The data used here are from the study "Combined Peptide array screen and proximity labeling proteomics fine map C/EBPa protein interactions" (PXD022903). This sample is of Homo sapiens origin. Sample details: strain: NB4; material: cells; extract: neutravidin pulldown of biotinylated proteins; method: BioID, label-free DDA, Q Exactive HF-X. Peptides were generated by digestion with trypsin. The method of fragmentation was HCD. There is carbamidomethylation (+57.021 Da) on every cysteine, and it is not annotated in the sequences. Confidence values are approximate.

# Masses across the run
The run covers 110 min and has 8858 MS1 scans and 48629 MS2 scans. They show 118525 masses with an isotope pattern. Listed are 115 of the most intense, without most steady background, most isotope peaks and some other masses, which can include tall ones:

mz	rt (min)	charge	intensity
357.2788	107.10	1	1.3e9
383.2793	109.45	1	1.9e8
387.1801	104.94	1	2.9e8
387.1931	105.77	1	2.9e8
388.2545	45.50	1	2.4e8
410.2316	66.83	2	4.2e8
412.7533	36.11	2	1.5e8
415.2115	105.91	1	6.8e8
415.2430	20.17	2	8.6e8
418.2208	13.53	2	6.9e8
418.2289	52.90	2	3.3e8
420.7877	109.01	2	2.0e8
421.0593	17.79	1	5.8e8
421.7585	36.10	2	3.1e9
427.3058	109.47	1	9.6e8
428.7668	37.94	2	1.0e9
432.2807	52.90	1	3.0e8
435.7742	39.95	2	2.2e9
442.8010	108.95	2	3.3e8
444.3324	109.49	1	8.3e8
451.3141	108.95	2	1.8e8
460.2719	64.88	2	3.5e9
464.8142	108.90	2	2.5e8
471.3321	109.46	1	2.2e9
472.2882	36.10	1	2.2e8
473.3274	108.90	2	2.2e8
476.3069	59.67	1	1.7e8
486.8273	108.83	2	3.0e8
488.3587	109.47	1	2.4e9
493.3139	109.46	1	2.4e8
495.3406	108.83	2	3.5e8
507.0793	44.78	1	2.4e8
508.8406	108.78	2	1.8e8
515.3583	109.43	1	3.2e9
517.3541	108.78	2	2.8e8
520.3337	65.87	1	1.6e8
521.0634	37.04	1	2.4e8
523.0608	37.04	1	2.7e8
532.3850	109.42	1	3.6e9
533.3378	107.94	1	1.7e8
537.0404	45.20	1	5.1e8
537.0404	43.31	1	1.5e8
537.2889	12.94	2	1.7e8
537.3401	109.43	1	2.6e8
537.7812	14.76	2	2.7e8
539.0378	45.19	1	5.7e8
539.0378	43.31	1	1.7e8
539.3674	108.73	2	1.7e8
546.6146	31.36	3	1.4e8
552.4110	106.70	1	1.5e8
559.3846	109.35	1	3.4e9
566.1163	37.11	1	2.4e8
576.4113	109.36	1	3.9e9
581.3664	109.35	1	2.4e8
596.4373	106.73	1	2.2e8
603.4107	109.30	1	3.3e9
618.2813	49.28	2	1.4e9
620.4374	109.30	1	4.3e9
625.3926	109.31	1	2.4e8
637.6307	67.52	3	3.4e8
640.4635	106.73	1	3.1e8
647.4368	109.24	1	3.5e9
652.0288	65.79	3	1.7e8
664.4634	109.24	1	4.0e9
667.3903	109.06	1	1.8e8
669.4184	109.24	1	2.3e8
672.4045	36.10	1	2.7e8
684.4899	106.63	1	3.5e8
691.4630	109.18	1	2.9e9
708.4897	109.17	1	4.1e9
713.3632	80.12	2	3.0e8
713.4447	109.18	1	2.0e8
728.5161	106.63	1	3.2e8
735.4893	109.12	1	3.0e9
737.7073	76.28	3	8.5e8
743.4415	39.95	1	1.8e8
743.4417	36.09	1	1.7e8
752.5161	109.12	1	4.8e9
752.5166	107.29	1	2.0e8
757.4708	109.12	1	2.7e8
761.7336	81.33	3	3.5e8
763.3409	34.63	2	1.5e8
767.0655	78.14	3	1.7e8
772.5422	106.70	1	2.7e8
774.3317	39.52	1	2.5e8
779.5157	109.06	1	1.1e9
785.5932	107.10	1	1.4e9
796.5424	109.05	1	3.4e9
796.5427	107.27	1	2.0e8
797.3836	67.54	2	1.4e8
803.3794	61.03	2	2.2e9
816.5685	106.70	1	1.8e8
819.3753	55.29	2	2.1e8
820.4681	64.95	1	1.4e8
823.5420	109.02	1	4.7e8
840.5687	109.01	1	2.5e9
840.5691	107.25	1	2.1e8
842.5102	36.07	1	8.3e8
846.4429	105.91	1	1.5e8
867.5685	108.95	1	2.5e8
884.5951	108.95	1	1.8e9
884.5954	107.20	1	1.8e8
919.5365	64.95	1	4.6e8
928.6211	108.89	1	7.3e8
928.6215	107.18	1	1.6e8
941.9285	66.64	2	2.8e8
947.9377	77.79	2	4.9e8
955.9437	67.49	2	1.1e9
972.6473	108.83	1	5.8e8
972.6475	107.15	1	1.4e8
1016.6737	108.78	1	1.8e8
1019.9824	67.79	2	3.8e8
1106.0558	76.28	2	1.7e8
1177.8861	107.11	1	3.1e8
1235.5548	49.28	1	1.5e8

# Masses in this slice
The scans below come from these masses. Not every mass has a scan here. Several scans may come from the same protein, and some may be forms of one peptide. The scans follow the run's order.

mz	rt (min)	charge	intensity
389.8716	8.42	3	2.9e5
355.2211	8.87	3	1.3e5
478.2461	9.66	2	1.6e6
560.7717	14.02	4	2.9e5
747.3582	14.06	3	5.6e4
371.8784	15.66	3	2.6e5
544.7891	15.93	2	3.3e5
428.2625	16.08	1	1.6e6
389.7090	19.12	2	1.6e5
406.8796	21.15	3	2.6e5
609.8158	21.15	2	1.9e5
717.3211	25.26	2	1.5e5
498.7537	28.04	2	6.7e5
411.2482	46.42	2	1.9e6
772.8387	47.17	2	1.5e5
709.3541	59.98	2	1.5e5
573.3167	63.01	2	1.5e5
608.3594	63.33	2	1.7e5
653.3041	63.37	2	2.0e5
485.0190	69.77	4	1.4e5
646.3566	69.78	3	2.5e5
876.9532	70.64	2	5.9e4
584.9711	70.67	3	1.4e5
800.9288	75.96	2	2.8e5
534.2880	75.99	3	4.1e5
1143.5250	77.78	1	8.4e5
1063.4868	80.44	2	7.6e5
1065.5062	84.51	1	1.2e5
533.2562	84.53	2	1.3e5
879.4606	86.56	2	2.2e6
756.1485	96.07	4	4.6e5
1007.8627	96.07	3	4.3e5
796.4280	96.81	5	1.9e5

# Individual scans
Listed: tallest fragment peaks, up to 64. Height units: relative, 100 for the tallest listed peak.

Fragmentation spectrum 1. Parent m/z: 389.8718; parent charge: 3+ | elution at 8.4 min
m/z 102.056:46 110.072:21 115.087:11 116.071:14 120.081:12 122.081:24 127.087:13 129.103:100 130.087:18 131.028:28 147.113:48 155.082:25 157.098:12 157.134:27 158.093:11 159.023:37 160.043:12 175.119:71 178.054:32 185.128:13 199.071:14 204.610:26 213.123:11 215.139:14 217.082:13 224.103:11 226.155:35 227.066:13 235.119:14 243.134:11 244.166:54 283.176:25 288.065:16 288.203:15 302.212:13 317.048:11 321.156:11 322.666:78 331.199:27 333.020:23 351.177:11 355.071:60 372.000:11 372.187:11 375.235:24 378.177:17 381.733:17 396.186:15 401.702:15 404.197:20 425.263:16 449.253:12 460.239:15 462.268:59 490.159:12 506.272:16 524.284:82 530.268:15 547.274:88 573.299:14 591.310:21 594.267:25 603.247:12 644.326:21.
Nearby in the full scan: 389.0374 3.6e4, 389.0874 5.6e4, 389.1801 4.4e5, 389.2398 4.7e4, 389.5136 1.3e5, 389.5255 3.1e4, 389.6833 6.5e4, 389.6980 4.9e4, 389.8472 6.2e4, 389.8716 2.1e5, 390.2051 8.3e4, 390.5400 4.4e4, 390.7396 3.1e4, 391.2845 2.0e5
Interpretation: KPGPSGPSESPK, probability 99%
Source protein: Chromosome alignment-maintaining phosphoprotein 1 (CHAMP1, Q96JM3)
Peaks accounted for: y1-H2O 129.10, y5 547.27, b6 524.28, y6^2+ 322.67, y2 244.17, y1 147.11, imm E 102.06, b2 226.16, y3 331.20, b3 283.18, y6 644.33, y1-NH3 130.09, b6-H2O 506.27, y4 460.24, internal PGPSG 396.19, b5-H2O 449.25, y3-H2O^2+ 157.10, y7^2+ 351.18

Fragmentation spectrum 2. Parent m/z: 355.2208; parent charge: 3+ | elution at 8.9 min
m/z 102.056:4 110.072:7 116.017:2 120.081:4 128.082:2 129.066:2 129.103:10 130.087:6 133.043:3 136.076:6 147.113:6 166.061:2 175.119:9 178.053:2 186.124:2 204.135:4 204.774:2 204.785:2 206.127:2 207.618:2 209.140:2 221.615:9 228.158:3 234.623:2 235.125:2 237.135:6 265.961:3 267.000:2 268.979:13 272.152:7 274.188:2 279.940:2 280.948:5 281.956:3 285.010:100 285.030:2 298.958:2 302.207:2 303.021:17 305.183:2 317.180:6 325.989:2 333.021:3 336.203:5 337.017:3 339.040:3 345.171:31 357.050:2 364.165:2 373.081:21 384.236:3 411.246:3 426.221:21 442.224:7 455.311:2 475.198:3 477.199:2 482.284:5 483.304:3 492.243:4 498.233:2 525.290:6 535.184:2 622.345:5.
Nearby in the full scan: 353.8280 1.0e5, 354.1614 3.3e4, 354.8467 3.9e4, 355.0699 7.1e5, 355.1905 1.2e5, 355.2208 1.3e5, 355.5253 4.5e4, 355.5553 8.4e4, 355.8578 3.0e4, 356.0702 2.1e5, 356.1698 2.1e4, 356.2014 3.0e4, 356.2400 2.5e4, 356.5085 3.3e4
Interpretation: VRQVVAHVR, probability 90%
Source protein: Protein PML (PML, P29590)
Peaks accounted for: y1 175.12, imm H 110.07, y4 482.28, y3 411.25, b4 483.30, b3 384.24, y3^2+ 206.13, y2 274.19, a4 455.31
Probable second peptide in the scan: RMGPPVGGHR, charge 3, m/z 355.19; its peaks: b3 345.17, y4 426.22, b4 442.22, y5 525.29, y6 622.35

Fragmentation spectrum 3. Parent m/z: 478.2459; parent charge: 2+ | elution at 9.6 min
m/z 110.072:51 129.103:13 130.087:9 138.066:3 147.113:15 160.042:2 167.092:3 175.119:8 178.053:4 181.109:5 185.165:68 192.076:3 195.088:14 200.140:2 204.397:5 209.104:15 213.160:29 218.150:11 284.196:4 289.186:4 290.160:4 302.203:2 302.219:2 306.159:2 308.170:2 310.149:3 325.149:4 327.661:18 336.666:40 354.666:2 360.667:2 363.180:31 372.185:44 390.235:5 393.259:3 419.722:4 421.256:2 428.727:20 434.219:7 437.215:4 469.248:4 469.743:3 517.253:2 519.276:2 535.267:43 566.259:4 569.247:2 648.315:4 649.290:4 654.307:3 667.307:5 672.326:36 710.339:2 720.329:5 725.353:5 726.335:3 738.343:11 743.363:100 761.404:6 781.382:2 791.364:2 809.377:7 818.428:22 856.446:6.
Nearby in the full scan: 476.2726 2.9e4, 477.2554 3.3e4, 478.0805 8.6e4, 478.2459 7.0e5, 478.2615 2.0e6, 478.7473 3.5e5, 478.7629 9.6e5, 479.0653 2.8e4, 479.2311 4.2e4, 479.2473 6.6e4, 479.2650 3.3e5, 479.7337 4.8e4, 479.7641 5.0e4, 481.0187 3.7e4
Interpretation: HGLEETAAK, probability 99%
Source protein: Estradiol 17-beta-dehydrogenase 11 (HSD17B11, Q8NBQ5)
Peaks accounted for: imm H 110.07, y8 818.43, y1 147.11, b2 195.09, y1-H2O 129.10, y2 218.15, b7 738.34, y1-NH3 130.09, b8 809.38, y7 761.40, b6 667.31, y4 390.24, b7-H2O 720.33, b4 437.22, b5 566.26, b6-H2O 649.29, precursor-H2O^2+ 469.25, b6-H2O^2+ 325.15, b3-H2O 290.16, y3 289.19, y6 648.32, a2 167.09, b7-H2O^2+ 360.67, b3 308.17, a8 781.38, y5 519.28, y2-H2O 200.14, b8-H2O 791.36
Probable second peptide in the scan: VIAHTQMR, charge 2, m/z 478.26; its peaks: y1 175.12, b2 213.16, b3 284.20, y2 306.16, b4 421.26, y3 434.22, y4 535.27, y5 672.33, y6 743.36, y7 856.45

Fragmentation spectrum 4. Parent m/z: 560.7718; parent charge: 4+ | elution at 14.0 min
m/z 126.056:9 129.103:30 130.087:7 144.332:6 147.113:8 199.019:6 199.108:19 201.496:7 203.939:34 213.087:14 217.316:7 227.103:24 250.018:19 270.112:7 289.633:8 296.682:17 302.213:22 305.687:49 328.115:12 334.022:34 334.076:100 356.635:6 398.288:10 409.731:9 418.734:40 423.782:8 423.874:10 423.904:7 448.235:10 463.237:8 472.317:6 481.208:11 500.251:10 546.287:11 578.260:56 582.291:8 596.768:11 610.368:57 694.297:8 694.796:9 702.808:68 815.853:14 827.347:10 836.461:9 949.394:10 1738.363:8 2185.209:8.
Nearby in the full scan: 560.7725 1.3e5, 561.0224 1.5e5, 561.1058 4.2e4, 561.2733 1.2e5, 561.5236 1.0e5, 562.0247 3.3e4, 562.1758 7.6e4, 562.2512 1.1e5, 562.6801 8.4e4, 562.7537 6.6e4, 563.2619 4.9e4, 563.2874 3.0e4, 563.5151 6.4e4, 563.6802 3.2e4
Interpretation: RLKPDPEPDDKNQEPSSCK, probability 99%
Source protein: PSME3-interacting protein (PSME3IP1, Q9GZU8)
Peaks accounted for: y12^2+ 702.81, b5 610.37, y5 578.26, b5^2+ 305.69, b7^2+ 418.73, y1-H2O 129.10, internal PE 227.10, internal PE-CO 199.11, b5-H2O^2+ 296.68, y14^2+ 815.85, internal PD 213.09, internal PDD 328.12, y10^2+ 596.77, y4 481.21, b3 398.29, y8 949.39, b7-H2O^2+ 409.73, b7 836.46, y12-NH3^2+ 13C 694.80, y1 147.11, y5^2+ 289.63, y12-NH3^2+ 694.30, b10^2+ 582.29, y1-NH3 130.09

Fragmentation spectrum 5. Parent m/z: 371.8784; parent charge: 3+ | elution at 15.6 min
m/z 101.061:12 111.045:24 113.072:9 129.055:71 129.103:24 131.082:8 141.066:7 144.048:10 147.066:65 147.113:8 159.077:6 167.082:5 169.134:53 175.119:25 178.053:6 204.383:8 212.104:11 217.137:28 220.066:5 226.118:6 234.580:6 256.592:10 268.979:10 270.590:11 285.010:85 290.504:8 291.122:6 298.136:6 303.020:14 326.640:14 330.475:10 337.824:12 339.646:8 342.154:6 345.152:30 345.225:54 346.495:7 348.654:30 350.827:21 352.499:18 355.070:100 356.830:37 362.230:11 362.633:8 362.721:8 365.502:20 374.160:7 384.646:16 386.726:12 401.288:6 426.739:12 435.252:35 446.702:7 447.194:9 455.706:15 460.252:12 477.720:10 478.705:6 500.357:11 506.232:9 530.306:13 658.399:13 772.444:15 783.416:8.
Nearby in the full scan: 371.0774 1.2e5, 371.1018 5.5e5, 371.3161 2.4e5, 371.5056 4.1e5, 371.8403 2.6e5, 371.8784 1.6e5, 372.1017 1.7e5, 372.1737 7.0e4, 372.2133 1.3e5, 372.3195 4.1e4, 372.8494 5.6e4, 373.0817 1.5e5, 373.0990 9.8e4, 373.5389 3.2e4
Interpretation: LMPNKQNLR, probability 90%
Source protein: RNA-binding protein 33 (RBM33, Q96EV2)
Peaks accounted for: y7^2+ 435.25, a2 217.14, y1 175.12, y6 772.44, y4 530.31, y5 658.40, y7-NH3^2+ 426.74, y6^2+ 386.73, y7^3+ 290.50

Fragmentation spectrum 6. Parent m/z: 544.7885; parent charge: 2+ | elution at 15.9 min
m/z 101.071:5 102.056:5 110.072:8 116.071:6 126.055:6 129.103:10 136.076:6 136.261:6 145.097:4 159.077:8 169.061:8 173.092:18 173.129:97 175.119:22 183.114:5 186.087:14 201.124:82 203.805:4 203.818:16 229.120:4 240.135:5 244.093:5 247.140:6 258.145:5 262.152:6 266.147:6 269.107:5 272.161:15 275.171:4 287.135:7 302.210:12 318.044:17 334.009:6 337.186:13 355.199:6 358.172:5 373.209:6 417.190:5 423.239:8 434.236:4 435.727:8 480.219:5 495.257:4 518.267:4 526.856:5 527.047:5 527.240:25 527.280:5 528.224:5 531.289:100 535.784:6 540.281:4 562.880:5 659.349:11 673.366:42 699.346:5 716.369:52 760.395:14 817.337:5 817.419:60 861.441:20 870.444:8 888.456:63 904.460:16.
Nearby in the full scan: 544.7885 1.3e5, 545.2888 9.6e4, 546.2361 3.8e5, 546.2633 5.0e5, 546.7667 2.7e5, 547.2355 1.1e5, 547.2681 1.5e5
Interpretation: SLATGQPATSR, probability 99%
Source protein: Proline-rich protein 12 (PRR12, Q9ULL5)
Peaks accounted for: y5 531.29, a2 173.13, b2 201.12, y9 888.46, y8 817.42, y7 716.37, y1 175.12, internal AT 173.09, b3 272.16, internal GQ 186.09, y6 659.35, y9-H2O^2+ 435.73, internal TG 159.08, y9-H2O 870.44, internal TGQ 287.14, b4 373.21, b4-H2O 355.20, y2 262.15, y5^2+ 266.15, precursor-H2O^2+ 535.78, imm Q 101.07, internal ATGQ 358.17, b2-H2O 183.11, y7-NH3 699.35, b6-H2O 540.28, y4 434.24, internal AT-CO 145.10

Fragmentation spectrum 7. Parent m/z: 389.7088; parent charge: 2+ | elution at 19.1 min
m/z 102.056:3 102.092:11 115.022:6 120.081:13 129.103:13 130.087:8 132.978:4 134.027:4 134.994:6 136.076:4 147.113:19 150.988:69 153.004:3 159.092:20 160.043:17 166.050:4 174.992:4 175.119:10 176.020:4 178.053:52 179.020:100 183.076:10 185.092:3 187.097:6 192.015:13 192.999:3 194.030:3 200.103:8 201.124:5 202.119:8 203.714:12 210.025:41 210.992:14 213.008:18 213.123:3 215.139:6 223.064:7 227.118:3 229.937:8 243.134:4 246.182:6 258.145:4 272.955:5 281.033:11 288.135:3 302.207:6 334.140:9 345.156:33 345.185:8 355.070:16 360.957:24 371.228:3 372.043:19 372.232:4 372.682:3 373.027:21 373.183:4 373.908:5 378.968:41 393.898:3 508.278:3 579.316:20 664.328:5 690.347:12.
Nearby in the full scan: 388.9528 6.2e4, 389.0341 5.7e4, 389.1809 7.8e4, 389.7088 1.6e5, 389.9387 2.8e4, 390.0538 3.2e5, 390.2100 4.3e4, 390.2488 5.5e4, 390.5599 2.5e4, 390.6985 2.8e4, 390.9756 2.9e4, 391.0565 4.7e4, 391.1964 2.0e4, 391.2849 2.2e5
Interpretation: AQADFVK, probability 85%
Source protein: Leucine-rich repeat and WD repeat-containing protein 1 (LRWD1, Q9UFC0)
Peaks accounted for: y5 579.32, y1 147.11, imm F 120.08, y1-H2O 129.10, y6-NH3 690.35, b2-NH3 183.08, y1-NH3 130.09, b2 200.10, y6-H2O^2+ 345.19, y2 246.18, y4 508.28

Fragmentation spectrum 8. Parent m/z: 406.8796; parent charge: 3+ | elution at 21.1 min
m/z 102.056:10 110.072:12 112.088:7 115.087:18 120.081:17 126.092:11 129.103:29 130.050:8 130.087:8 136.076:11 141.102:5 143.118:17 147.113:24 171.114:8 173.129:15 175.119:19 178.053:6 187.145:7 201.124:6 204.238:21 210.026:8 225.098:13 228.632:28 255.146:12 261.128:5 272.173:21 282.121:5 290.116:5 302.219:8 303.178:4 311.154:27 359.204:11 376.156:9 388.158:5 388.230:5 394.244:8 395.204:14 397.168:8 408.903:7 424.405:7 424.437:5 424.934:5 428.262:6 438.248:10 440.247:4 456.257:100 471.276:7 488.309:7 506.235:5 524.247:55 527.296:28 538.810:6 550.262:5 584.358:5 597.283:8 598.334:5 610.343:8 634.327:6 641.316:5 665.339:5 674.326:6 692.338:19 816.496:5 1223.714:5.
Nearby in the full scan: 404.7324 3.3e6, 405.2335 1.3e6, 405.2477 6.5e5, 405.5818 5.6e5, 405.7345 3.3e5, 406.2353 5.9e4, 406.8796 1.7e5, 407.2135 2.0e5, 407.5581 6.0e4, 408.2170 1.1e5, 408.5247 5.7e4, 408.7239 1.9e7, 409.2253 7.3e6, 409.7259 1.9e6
Interpretation: SHGLEPAAPSPR, probability 99%
Source protein: Proline-rich protein 12 (PRR12, Q9ULL5)
Peaks accounted for: y4 456.26, b5 524.25, y5 527.30, y4^2+ 228.63, b6^2+ 311.15, y2 272.17, y1 175.12, b7 692.34, internal GL-CO 143.12, b4 395.20, b2 225.10, y2-NH3 255.15, imm H 110.07, y3 359.20, y4-H2O 438.25, imm E 102.06, internal GL 171.11, imm R-NH3 112.09, b7-H2O 674.33, y6 598.33, b3 282.12, b5-H2O 506.24

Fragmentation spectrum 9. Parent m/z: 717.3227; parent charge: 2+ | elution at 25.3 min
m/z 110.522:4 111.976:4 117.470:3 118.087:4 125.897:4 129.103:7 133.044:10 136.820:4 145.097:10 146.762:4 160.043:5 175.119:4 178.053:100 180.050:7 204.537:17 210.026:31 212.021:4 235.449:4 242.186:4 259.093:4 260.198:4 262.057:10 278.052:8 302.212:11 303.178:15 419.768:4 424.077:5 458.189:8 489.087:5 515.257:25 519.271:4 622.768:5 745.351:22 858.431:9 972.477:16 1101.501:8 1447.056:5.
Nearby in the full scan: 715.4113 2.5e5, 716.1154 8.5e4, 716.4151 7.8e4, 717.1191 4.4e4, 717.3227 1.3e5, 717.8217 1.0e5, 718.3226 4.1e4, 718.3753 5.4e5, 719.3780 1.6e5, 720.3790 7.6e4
Interpretation: TACENLTEPDQR, probability 99%
Source protein: DNA topoisomerase 3-alpha (TOP3A, Q13472)
Peaks accounted for: y4 515.26, y6 745.35, y8 972.48, y2 303.18, imm C(cam) 133.04, a2 145.10, y7 858.43, y10-NH3^2+ 622.77, y1 175.12

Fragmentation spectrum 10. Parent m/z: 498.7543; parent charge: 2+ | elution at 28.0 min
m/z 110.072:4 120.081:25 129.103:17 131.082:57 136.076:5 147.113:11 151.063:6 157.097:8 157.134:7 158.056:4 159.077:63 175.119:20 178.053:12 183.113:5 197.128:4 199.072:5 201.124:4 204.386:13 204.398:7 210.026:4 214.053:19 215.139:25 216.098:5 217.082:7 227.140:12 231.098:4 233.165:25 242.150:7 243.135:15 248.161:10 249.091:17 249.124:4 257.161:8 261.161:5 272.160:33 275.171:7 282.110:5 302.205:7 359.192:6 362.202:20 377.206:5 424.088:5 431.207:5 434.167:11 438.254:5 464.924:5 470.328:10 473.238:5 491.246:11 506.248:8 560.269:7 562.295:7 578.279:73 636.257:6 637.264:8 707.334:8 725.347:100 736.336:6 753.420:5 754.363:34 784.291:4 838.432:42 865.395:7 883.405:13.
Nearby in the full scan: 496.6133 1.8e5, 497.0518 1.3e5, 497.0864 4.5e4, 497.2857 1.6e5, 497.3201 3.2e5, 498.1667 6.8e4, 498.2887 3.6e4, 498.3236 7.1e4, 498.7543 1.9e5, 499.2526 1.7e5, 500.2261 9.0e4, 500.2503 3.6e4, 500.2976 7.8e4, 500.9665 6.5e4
Interpretation: SALFSESQK, probability 99%
Source protein: Chromosome alignment-maintaining phosphoprotein 1 (CHAMP1, Q96JM3)
Peaks accounted for: y6 725.35, y5 578.28, b2 159.08, a2 131.08, y7 838.43, b3 272.16, imm F 120.08, internal LF-CO 233.17, y3 362.20, y1-H2O 129.10, y4 491.25, y1 147.11, y6-H2O 707.33, y2-H2O 257.16, y2 275.17, internal SE 217.08, y5-H2O 560.27, internal SQ 216.10, y4-H2O 473.24, internal LF 261.16, internal SE-H2O 199.07

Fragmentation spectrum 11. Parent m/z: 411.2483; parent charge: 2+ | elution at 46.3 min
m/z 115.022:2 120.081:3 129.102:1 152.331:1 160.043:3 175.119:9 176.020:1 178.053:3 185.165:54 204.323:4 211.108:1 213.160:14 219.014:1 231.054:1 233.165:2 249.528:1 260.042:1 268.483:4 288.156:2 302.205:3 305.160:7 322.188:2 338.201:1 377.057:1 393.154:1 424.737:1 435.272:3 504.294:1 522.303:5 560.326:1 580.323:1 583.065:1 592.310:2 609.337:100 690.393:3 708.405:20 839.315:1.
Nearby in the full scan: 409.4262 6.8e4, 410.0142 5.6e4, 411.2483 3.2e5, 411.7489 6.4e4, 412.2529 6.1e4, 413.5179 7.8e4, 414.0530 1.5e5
Interpretation: IVSSIFR, probability 99%
Source protein: PSME3-interacting protein (PSME3IP1, Q9GZU8)
Peaks accounted for: y5 609.34, a2 185.17, y6 708.41, b2 213.16, y1 175.12, y2-NH3 305.16, y4 522.30, y3 435.27, y6-H2O 690.39, imm F 120.08, y2 322.19, internal SSI 288.16, y5-NH3 592.31, y4-H2O 504.29

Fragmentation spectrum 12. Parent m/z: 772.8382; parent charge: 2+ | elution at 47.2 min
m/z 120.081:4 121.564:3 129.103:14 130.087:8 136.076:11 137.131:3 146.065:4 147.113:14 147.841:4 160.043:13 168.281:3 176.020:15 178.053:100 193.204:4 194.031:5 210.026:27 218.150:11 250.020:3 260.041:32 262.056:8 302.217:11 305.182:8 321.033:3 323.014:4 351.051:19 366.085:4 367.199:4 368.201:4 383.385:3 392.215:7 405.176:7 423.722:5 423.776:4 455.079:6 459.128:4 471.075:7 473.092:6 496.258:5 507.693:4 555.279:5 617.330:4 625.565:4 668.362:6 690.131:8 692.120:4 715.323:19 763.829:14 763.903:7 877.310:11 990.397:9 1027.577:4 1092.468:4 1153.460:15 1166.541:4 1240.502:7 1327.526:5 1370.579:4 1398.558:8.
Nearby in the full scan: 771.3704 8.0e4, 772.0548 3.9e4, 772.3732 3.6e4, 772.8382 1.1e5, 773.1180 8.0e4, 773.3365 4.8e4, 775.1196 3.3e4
Interpretation: DCSNREDIYSSAK, probability 99%
Source protein: Estradiol 17-beta-dehydrogenase 11 (HSD17B11, Q8NBQ5)
Peaks accounted for: y12^2+ 715.32, b9 1153.46, y1-H2O 129.10, y1 147.11, precursor-H2O^2+ 763.83, y2 218.15, imm Y 136.08, b7 877.31, b8 990.40, y3 305.18, b12 1398.56, y1-NH3 130.09, y4 392.22, b10 1240.50, y6 668.36, b11 1327.53, y5 555.28, b4-H2O 459.13

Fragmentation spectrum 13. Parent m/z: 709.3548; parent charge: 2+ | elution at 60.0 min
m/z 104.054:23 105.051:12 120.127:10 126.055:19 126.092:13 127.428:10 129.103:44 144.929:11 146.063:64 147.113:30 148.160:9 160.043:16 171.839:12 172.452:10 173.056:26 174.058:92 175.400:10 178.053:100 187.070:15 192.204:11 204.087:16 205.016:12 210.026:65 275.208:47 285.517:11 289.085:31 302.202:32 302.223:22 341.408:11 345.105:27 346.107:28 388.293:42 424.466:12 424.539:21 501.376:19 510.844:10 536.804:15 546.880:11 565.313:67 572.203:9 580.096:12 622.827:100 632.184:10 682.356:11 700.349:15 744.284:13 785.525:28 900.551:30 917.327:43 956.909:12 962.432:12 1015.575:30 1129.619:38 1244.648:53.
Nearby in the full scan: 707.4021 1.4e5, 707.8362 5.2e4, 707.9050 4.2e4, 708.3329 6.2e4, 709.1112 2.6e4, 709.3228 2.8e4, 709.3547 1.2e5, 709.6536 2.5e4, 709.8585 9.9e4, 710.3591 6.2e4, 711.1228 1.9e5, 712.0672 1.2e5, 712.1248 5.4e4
Interpretation: [Acetyl]-MDGGDDGNLIIKK, probability 99%
Source protein: PSME3-interacting protein (PSME3IP1, Q9GZU8)
Peaks accounted for: y12^2+ 622.83, b1 174.06, y11^2+ 565.31, a1 146.06, y12 1244.65, y2 275.21, y1-H2O 129.10, b9 917.33, y3 388.29, y11 1129.62, b2 289.09, y9 1015.58, y8 900.55, y1 147.11, y7 785.53, b3 346.11, internal DGGD 345.11, internal DG 173.06, imm M 104.05, y4 501.38, y10^2+ 536.80, precursor-H2O^2+ 700.35

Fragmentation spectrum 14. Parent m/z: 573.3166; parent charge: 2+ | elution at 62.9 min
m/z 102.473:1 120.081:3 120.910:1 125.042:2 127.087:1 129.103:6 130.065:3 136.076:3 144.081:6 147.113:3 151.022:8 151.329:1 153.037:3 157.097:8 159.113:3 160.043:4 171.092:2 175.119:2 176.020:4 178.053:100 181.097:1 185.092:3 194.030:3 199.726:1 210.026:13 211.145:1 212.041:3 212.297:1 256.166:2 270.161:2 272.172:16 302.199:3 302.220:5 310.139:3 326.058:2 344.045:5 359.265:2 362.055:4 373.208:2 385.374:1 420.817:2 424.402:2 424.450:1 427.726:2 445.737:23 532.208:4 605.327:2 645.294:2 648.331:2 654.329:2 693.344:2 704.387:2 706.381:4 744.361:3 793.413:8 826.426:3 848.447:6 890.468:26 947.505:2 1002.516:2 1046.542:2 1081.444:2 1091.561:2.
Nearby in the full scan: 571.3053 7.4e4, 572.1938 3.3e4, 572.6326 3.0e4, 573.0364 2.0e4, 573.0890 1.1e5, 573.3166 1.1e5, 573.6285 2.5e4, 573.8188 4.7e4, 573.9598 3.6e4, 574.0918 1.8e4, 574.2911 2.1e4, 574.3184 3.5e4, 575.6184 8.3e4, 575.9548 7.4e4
Interpretation: VGVPSTMDLVK, probability 99%
Source protein: ATP-dependent RNA helicase DDX50 (DDX50, Q9BQ39)
Peaks accounted for: y8 890.47, y8^2+ 445.74, b2 157.10, y7 793.41, a2 129.10, y6 706.38, internal PSTMD 532.21, y1 147.11, b3 256.17, y3 359.27, y5 605.33, internal PSTMDL 645.29, b7-H2O 654.33

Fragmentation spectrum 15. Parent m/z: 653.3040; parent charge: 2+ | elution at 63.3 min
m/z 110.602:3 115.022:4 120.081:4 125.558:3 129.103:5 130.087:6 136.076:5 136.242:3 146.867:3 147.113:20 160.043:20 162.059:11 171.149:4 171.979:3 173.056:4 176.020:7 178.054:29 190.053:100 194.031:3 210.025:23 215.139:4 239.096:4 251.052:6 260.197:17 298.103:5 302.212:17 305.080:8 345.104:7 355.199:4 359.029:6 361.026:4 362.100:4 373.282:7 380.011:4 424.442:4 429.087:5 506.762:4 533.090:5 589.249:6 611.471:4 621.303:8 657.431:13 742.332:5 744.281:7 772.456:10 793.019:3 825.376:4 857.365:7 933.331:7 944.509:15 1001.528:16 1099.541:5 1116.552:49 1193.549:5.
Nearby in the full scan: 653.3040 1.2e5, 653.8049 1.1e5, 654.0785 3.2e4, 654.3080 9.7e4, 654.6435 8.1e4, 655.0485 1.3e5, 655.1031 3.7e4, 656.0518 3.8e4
Interpretation: [Acetyl]-M[Oxidation]DGGDDGNLIIK, probability 99%
Source protein: PSME3-interacting protein (PSME3IP1, Q9GZU8)
Peaks accounted for: b1 190.05, y11 1116.55, y1 147.11, y2 260.20, y10 1001.53, y9 944.51, y6 657.43, a1 162.06, y7 772.46, precursor-CH4SO^2+ 621.30, b2 305.08, y3 373.28, internal DGGD 345.10, b9 933.33, y1-NH3 130.09, y1-H2O 129.10, b3-CH4SO 298.10, b3 362.10, internal DG 173.06

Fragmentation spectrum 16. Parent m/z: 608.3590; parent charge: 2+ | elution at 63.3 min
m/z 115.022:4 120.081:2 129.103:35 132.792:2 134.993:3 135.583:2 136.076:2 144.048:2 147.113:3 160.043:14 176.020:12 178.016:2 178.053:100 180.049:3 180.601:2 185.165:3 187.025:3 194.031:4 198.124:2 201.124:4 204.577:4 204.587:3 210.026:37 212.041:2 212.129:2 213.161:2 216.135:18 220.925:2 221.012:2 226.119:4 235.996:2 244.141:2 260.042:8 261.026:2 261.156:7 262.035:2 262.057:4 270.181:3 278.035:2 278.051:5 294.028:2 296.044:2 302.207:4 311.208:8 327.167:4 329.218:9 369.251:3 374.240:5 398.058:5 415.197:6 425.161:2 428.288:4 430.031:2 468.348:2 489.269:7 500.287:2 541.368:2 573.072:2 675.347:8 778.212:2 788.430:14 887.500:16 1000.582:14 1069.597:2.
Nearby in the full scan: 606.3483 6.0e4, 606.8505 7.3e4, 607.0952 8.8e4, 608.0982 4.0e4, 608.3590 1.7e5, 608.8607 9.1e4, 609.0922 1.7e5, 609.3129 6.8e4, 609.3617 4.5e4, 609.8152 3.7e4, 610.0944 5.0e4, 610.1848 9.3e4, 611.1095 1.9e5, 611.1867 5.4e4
Interpretation: SKLVLWDINK, probability 99%
Source protein: Estradiol 17-beta-dehydrogenase 11 (HSD17B11, Q8NBQ5)
Peaks accounted for: y1-H2O 129.10, b2 216.14, y7 887.50, y8 1000.58, y6 788.43, b3 329.22, b3-H2O 311.21, y5 675.35, y2 261.16, y4 489.27, internal LWD 415.20, y3 374.24, b4 428.29, y1 147.11, b2-H2O 198.12, b9 1069.60, b5 541.37

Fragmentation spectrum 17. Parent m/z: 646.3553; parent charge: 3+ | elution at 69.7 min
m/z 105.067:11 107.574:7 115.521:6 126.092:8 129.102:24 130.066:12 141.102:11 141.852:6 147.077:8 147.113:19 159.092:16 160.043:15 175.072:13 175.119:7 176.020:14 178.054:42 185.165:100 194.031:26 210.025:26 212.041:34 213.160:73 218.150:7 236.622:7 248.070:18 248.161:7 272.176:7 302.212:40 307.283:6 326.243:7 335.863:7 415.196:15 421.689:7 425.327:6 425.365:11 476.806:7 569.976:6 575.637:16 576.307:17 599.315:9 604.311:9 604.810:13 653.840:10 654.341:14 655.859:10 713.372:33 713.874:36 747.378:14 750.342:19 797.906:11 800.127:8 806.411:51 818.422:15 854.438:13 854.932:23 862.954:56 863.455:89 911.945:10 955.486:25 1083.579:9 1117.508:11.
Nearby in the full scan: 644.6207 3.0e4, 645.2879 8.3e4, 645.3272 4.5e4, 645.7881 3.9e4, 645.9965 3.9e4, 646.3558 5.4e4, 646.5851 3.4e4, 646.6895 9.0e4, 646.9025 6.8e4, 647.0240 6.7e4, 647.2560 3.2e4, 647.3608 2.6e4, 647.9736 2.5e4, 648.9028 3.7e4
Against scan 3, the neutral mass is about 981.57 Da heavier. The peaks in common include scan 3's y1, y2 and y8.
Interpretation: LVLWDINKHGLEETAAK, probability 99%
Source protein: Estradiol 17-beta-dehydrogenase 11 (HSD17B11, Q8NBQ5)
Peaks accounted for: a2 185.17, y15^2+ 13C 863.46, b2 213.16, y15^2+ 862.95, y14^2+ 806.41, y13^2+ 13C 713.87, y13^2+ 713.37, y9 955.49, y1-H2O 129.10, y15-NH3^2+ 13C 854.93, y1 147.11, imm W 159.09, y15^3+ 575.64, internal LWD 415.20, y8 818.42, y15-NH3^2+ 854.44, y12^2+ 655.86, y11^2+ 599.32, y10 1083.58, y2 218.15, b3 326.24

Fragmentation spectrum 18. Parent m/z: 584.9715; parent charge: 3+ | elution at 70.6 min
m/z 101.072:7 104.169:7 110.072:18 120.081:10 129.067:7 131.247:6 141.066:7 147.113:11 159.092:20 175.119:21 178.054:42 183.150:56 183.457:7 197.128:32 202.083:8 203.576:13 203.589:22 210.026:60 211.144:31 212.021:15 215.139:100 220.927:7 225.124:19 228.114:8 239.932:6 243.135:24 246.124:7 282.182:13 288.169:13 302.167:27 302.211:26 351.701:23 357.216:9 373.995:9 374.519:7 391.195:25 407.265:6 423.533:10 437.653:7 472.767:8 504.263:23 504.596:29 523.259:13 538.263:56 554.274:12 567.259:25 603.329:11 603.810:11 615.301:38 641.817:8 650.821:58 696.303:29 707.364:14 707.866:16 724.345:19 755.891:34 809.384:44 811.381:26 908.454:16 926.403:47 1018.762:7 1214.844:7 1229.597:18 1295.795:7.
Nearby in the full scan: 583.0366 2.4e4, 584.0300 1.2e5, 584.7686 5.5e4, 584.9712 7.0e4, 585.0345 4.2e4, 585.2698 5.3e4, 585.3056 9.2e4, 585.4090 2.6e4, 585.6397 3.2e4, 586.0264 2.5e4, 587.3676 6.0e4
Interpretation: ELPIAPSHVIEMSSSR, probability 99%
Source protein: RNA-binding protein 33 (RBM33, Q96EV2)
Peaks accounted for: a2 215.14, y12^2+ 650.82, y7 809.38, y11^2+ 615.30, y14^2+ 755.89, y6 696.30, y14^3+ 13C 504.60, y5 567.26, b2 243.14, y14^3+ 504.26, y1 175.12, b2-H2O 225.12, y11 1229.60, imm H 110.07, y13^2+ 13C 707.87, y8 908.45, y13^2+ 707.36, y9^2+ 523.26, internal PIA 282.18, internal PIAPSH 603.33, b9^2+ 472.77, y12-H2O^2+ 641.82
Probable second peptide in the scan: EIDSWFSER, charge 2, m/z 584.77; its peaks: y3 391.20, y4 538.26, y5 724.35, y6 811.38, y7 926.40

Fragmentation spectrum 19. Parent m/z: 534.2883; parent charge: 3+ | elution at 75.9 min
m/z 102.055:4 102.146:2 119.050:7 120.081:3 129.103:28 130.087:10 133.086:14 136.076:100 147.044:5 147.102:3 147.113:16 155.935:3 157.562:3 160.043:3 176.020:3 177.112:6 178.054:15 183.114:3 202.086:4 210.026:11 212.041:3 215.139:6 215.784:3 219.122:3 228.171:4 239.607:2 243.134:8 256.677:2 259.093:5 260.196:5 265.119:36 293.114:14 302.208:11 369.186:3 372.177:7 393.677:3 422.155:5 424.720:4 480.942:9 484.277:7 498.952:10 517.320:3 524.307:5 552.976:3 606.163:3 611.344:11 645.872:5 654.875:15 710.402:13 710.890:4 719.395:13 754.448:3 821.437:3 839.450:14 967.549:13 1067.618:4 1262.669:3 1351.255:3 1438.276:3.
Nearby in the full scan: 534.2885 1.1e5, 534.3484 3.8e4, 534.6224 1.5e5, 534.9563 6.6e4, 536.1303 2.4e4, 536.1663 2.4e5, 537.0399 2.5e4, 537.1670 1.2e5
Interpretation: YEEIVKEVSTYIK, probability 99%
Source protein: Elongation factor 1-alpha 1 (EEF1A1, P68104) (or a close relative)
Peaks accounted for: imm Y 136.08, a2 265.12, y1-H2O 129.10, y1 147.11, y11^2+ 654.88, y7 839.45, b2 293.11, y6 710.40, y8 967.55, y12^2+ 719.40, y5 611.34, y1-NH3 130.09, internal EI 243.13, y8^2+ 484.28, internal EEI 372.18, internal EI-CO 215.14, y11-H2O^2+ 645.87, y2 260.20, internal EE 259.09, y4 524.31, b3 422.16, internal VK 228.17, imm E 102.06, y12-NH3^2+ 710.89, y7-H2O 821.44

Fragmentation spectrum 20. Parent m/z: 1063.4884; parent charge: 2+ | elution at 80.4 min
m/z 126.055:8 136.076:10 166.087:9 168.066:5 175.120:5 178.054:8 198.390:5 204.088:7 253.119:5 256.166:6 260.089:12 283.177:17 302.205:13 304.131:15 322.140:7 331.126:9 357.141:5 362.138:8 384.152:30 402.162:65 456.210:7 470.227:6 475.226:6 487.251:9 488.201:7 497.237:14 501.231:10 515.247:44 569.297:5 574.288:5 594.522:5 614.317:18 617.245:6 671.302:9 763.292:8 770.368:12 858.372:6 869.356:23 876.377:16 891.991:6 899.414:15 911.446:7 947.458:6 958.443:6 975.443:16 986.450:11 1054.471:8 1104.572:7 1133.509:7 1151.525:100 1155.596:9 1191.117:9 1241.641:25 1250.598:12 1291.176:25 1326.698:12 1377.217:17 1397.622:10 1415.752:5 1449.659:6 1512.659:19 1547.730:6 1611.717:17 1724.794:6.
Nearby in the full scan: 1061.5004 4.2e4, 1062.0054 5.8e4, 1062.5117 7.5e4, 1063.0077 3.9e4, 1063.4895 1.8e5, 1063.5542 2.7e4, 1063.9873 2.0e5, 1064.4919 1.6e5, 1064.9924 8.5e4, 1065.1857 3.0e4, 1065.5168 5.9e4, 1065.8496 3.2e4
Interpretation: SGDAAIVDM[Oxidation]VPGKPMCVESF, probability 99%
Source protein: Elongation factor 1-alpha 1 (EEF1A1, P68104) (or a close relative)
Peaks accounted for: y10 1151.53, b5 402.16, b6 515.25, b5-H2O 384.15, y7 869.36, y13 1512.66, b7 614.32, y14 1611.72, internal PGK 283.18, b9 876.38, b10 975.44, b6-H2O 497.24, y11 1250.60, b3 260.09, y12 1397.62, internal PGKPMC 671.30, a6 487.25, b4 331.13, y1 166.09, y9 1054.47, internal VDM[Oxidation] 362.14, internal PMCV 488.20, y10-H2O 1133.51, b10-CH4SO 911.45, internal AAI 256.17, a10 947.46, y14-CH4SO 1547.73, y15 1724.79, internal IVDM[Oxidation] 475.23, internal PMCVE 617.25, b9-H2O 858.37, y2 253.12

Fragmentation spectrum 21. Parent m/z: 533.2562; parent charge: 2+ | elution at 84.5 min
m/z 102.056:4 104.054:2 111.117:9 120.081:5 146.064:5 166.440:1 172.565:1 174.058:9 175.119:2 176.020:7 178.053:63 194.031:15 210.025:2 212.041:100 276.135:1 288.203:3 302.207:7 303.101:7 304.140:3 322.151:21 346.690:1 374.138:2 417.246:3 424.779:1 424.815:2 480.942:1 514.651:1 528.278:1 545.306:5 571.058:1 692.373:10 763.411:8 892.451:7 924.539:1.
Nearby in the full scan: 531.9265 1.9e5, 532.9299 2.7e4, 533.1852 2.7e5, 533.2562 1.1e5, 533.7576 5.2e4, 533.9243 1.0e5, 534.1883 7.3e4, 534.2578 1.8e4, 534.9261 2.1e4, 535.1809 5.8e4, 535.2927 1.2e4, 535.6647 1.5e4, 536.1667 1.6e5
Interpretation: [Acetyl]-MEAFQELR, probability 99%
Source protein: Chromosome alignment-maintaining phosphoprotein 1 (CHAMP1, Q96JM3)
Peaks accounted for: y5 692.37, b1 174.06, y6 763.41, y7 892.45, b2 303.10, y4 545.31, a1 146.06, imm F 120.08, imm E 102.06, y2 288.20, y3 417.25, b3 374.14, y1 175.12, imm M 104.05, y4-NH3 528.28, y5^2+ 346.69

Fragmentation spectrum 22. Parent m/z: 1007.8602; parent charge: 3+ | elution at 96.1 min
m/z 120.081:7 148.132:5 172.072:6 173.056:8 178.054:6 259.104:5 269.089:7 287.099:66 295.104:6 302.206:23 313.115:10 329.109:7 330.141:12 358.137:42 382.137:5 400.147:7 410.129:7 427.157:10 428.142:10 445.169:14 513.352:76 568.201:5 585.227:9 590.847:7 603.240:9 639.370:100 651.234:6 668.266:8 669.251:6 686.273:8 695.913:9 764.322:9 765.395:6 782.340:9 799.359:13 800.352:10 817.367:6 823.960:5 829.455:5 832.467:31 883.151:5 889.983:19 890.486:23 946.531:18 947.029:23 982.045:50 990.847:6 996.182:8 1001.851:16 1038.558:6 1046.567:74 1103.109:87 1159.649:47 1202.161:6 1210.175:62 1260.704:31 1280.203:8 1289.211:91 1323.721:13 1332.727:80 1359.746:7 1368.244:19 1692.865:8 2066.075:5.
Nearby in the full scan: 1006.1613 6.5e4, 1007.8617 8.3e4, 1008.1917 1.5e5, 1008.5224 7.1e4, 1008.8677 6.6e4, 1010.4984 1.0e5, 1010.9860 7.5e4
Interpretation: DGNASGTTLLEALDCILPPTRPTDKPLR, probability 99%
Source protein: Elongation factor 1-alpha 1 (EEF1A1, P68104) (or a close relative)
Peaks accounted for: y11^2+ 639.37, y23^2+ 1289.21, y19^2+ 1103.11, y24^2+ 1332.73, y4 513.35, y18^2+ 1046.57, b3 287.10, y21^2+ 1210.18, y17^2+ 982.05, y20^2+ 1159.65, b4 358.14, y14^2+ 832.47, y22^2+ 1260.70, y15^2+ 13C 890.49, y16^2+ 13C 947.03, y15^2+ 889.98, y25^2+ 1368.24, y16^2+ 946.53, precursor-H2O^3+ 1001.85, b5 445.17, y24-H2O^2+ 1323.72, b9-H2O 799.36, a4 330.14, b5-NH3 428.14, b5-H2O 427.16, y12^2+ 695.91, b7 603.24, b7-H2O 585.23, b2 173.06, y23-H2O^2+ 1280.20, b8-H2O 686.27, b3-H2O 269.09, y10^2+ 590.85, b9 817.37, internal GN 172.07, a3 259.10, y14-NH3^2+ 823.96

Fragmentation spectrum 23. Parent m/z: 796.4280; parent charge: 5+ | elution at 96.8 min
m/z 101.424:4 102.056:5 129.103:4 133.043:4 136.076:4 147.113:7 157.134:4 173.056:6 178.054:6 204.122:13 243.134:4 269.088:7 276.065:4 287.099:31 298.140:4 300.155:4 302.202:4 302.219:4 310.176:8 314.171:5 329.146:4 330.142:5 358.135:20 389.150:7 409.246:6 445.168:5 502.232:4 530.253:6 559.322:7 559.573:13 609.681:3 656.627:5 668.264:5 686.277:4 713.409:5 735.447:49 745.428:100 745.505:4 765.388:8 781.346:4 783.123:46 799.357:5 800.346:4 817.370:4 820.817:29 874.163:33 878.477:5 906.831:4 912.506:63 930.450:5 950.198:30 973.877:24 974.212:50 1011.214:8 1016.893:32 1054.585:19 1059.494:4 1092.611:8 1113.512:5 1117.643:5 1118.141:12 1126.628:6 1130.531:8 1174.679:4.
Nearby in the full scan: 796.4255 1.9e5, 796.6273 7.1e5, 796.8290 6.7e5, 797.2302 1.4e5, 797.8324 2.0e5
Relative to scan 22, this peptide measures about 956.54 Da heavier. The peaks in common include that scan's b2, b3, b4, b5 and b9. Moved by the same mass, divided by the ion's charge: scan 22's y11^2+ to 1117.64 (y19^2+ here).
Interpretation: DGNASGTTLLEALDCILPPTRPTDKPLRLPLQDVYK, probability 90%
Source protein: Elongation factor 1-alpha 1 (EEF1A1, P68104) (or a close relative)
Peaks accounted for: y19^3+ 745.43, y23^3+ 912.51, y25^3+ 13C 974.21, y12^2+ 735.45, y20^3+ 783.12, y22^3+ 874.16, y26^3+ 1016.89, b3 287.10, y24^3+ 950.20, y21^3+ 820.82, y25^3+ 973.88, b4 358.14, y27^3+ 1054.59, y19^2+ 13C 1118.14, y2 310.18, b12 1130.53, internal LDC 389.15, b3-H2O 269.09, y1 147.11, y3 409.25, b2 173.06, b9-H2O 799.36, b12-NH3 1113.51, b5 445.17, y19^2+ 1117.64, b10 930.45, internal LEA 314.17, imm E 102.06, a4 330.14, b9 817.37, b11 1059.49, imm C(cam) 133.04, internal DC 276.07, imm Y 136.08, y1-H2O 129.10, internal LE 243.13, b9-NH3 800.35, b8-H2O 686.28, internal ALD 300.16, internal LDCI 502.23

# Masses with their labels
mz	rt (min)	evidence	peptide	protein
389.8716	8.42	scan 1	KPGPSGPSESPK	CHAMP1
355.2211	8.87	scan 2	VRQVVAHVR	PML
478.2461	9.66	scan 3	HGLEETAAK	HSD17B11
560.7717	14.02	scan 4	RLKPDPEPDDKNQEPSSCK	PSME3IP1
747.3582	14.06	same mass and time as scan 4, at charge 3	RLKPDPEPDDKNQEPSSCK	PSME3IP1
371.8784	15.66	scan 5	LMPNKQNLR	RBM33
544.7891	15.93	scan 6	SLATGQPATSR	PRR12
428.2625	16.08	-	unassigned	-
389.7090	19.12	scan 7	AQADFVK	LRWD1
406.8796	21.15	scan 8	SHGLEPAAPSPR	PRR12
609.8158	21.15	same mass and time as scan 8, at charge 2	SHGLEPAAPSPR	PRR12
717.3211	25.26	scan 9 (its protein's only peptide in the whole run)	TACENLTEPDQR	TOP3A (rests on one peptide)
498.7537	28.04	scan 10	SALFSESQK	CHAMP1
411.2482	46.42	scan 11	IVSSIFR	PSME3IP1
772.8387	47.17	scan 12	DCSNREDIYSSAK	HSD17B11
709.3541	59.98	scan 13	[Acetyl]-MDGGDDGNLIIKK	PSME3IP1
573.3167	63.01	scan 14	VGVPSTMDLVK	DDX50
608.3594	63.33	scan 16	SKLVLWDINK	HSD17B11
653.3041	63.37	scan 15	[Acetyl]-M[Oxidation]DGGDDGNLIIK	PSME3IP1
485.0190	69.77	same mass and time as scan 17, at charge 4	LVLWDINKHGLEETAAK	HSD17B11
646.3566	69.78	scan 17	LVLWDINKHGLEETAAK	HSD17B11
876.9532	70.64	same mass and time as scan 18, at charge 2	ELPIAPSHVIEMSSSR	RBM33
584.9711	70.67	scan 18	ELPIAPSHVIEMSSSR	RBM33
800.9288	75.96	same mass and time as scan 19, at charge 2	YEEIVKEVSTYIK	EEF1A1 (or a close relative)
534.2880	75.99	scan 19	YEEIVKEVSTYIK	EEF1A1 (or a close relative)
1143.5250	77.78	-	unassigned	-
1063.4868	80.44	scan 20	SGDAAIVDM[Oxidation]VPGKPMCVESF	EEF1A1 (or a close relative)
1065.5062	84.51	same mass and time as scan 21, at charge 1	[Acetyl]-MEAFQELR	CHAMP1
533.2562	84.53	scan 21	[Acetyl]-MEAFQELR	CHAMP1
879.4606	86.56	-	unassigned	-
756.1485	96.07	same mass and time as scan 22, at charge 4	DGNASGTTLLEALDCILPPTRPTDKPLR	EEF1A1 (or a close relative)
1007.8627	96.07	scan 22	DGNASGTTLLEALDCILPPTRPTDKPLR	EEF1A1 (or a close relative)
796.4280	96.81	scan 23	DGNASGTTLLEALDCILPPTRPTDKPLRLPLQDVYK	EEF1A1 (or a close relative)

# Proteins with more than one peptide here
- Scans 1, 10 and 21: 3 peptides of Chromosome alignment-maintaining phosphoprotein 1 (CHAMP1, Q96JM3). These scans cover residues 1-8, 498-509 and 566-574 of its 812 residues.
- Scans 3, 12, 16 and 17: 4 peptides of Estradiol 17-beta-dehydrogenase 11 (HSD17B11, Q8NBQ5). These scans cover residues 61-79 and 93-105 of its 300 residues.
- Scans 4, 11, 13 and 15: 4 peptides of PSME3-interacting protein (PSME3IP1, Q9GZU8). These scans cover residues 1-13, 170-188 and 240-246 of its 254 residues.
- Scans 5 and 18: 2 peptides of RNA-binding protein 33 (RBM33, Q96EV2). These scans cover residues 710-725 and 1081-1089 of its 1170 residues.
- Scans 6 and 8: 2 peptides of Proline-rich protein 12 (PRR12, Q9ULL5). These scans cover residues 856-867 and 1770-1780 of its 2036 residues.
- Scans 19, 20, 22 and 23: 4 peptides of Elongation factor 1-alpha 1 (EEF1A1, P68104). These scans cover residues 167-179, 220-255 and 396-415 of its 462 residues. Each could also come from a close relative.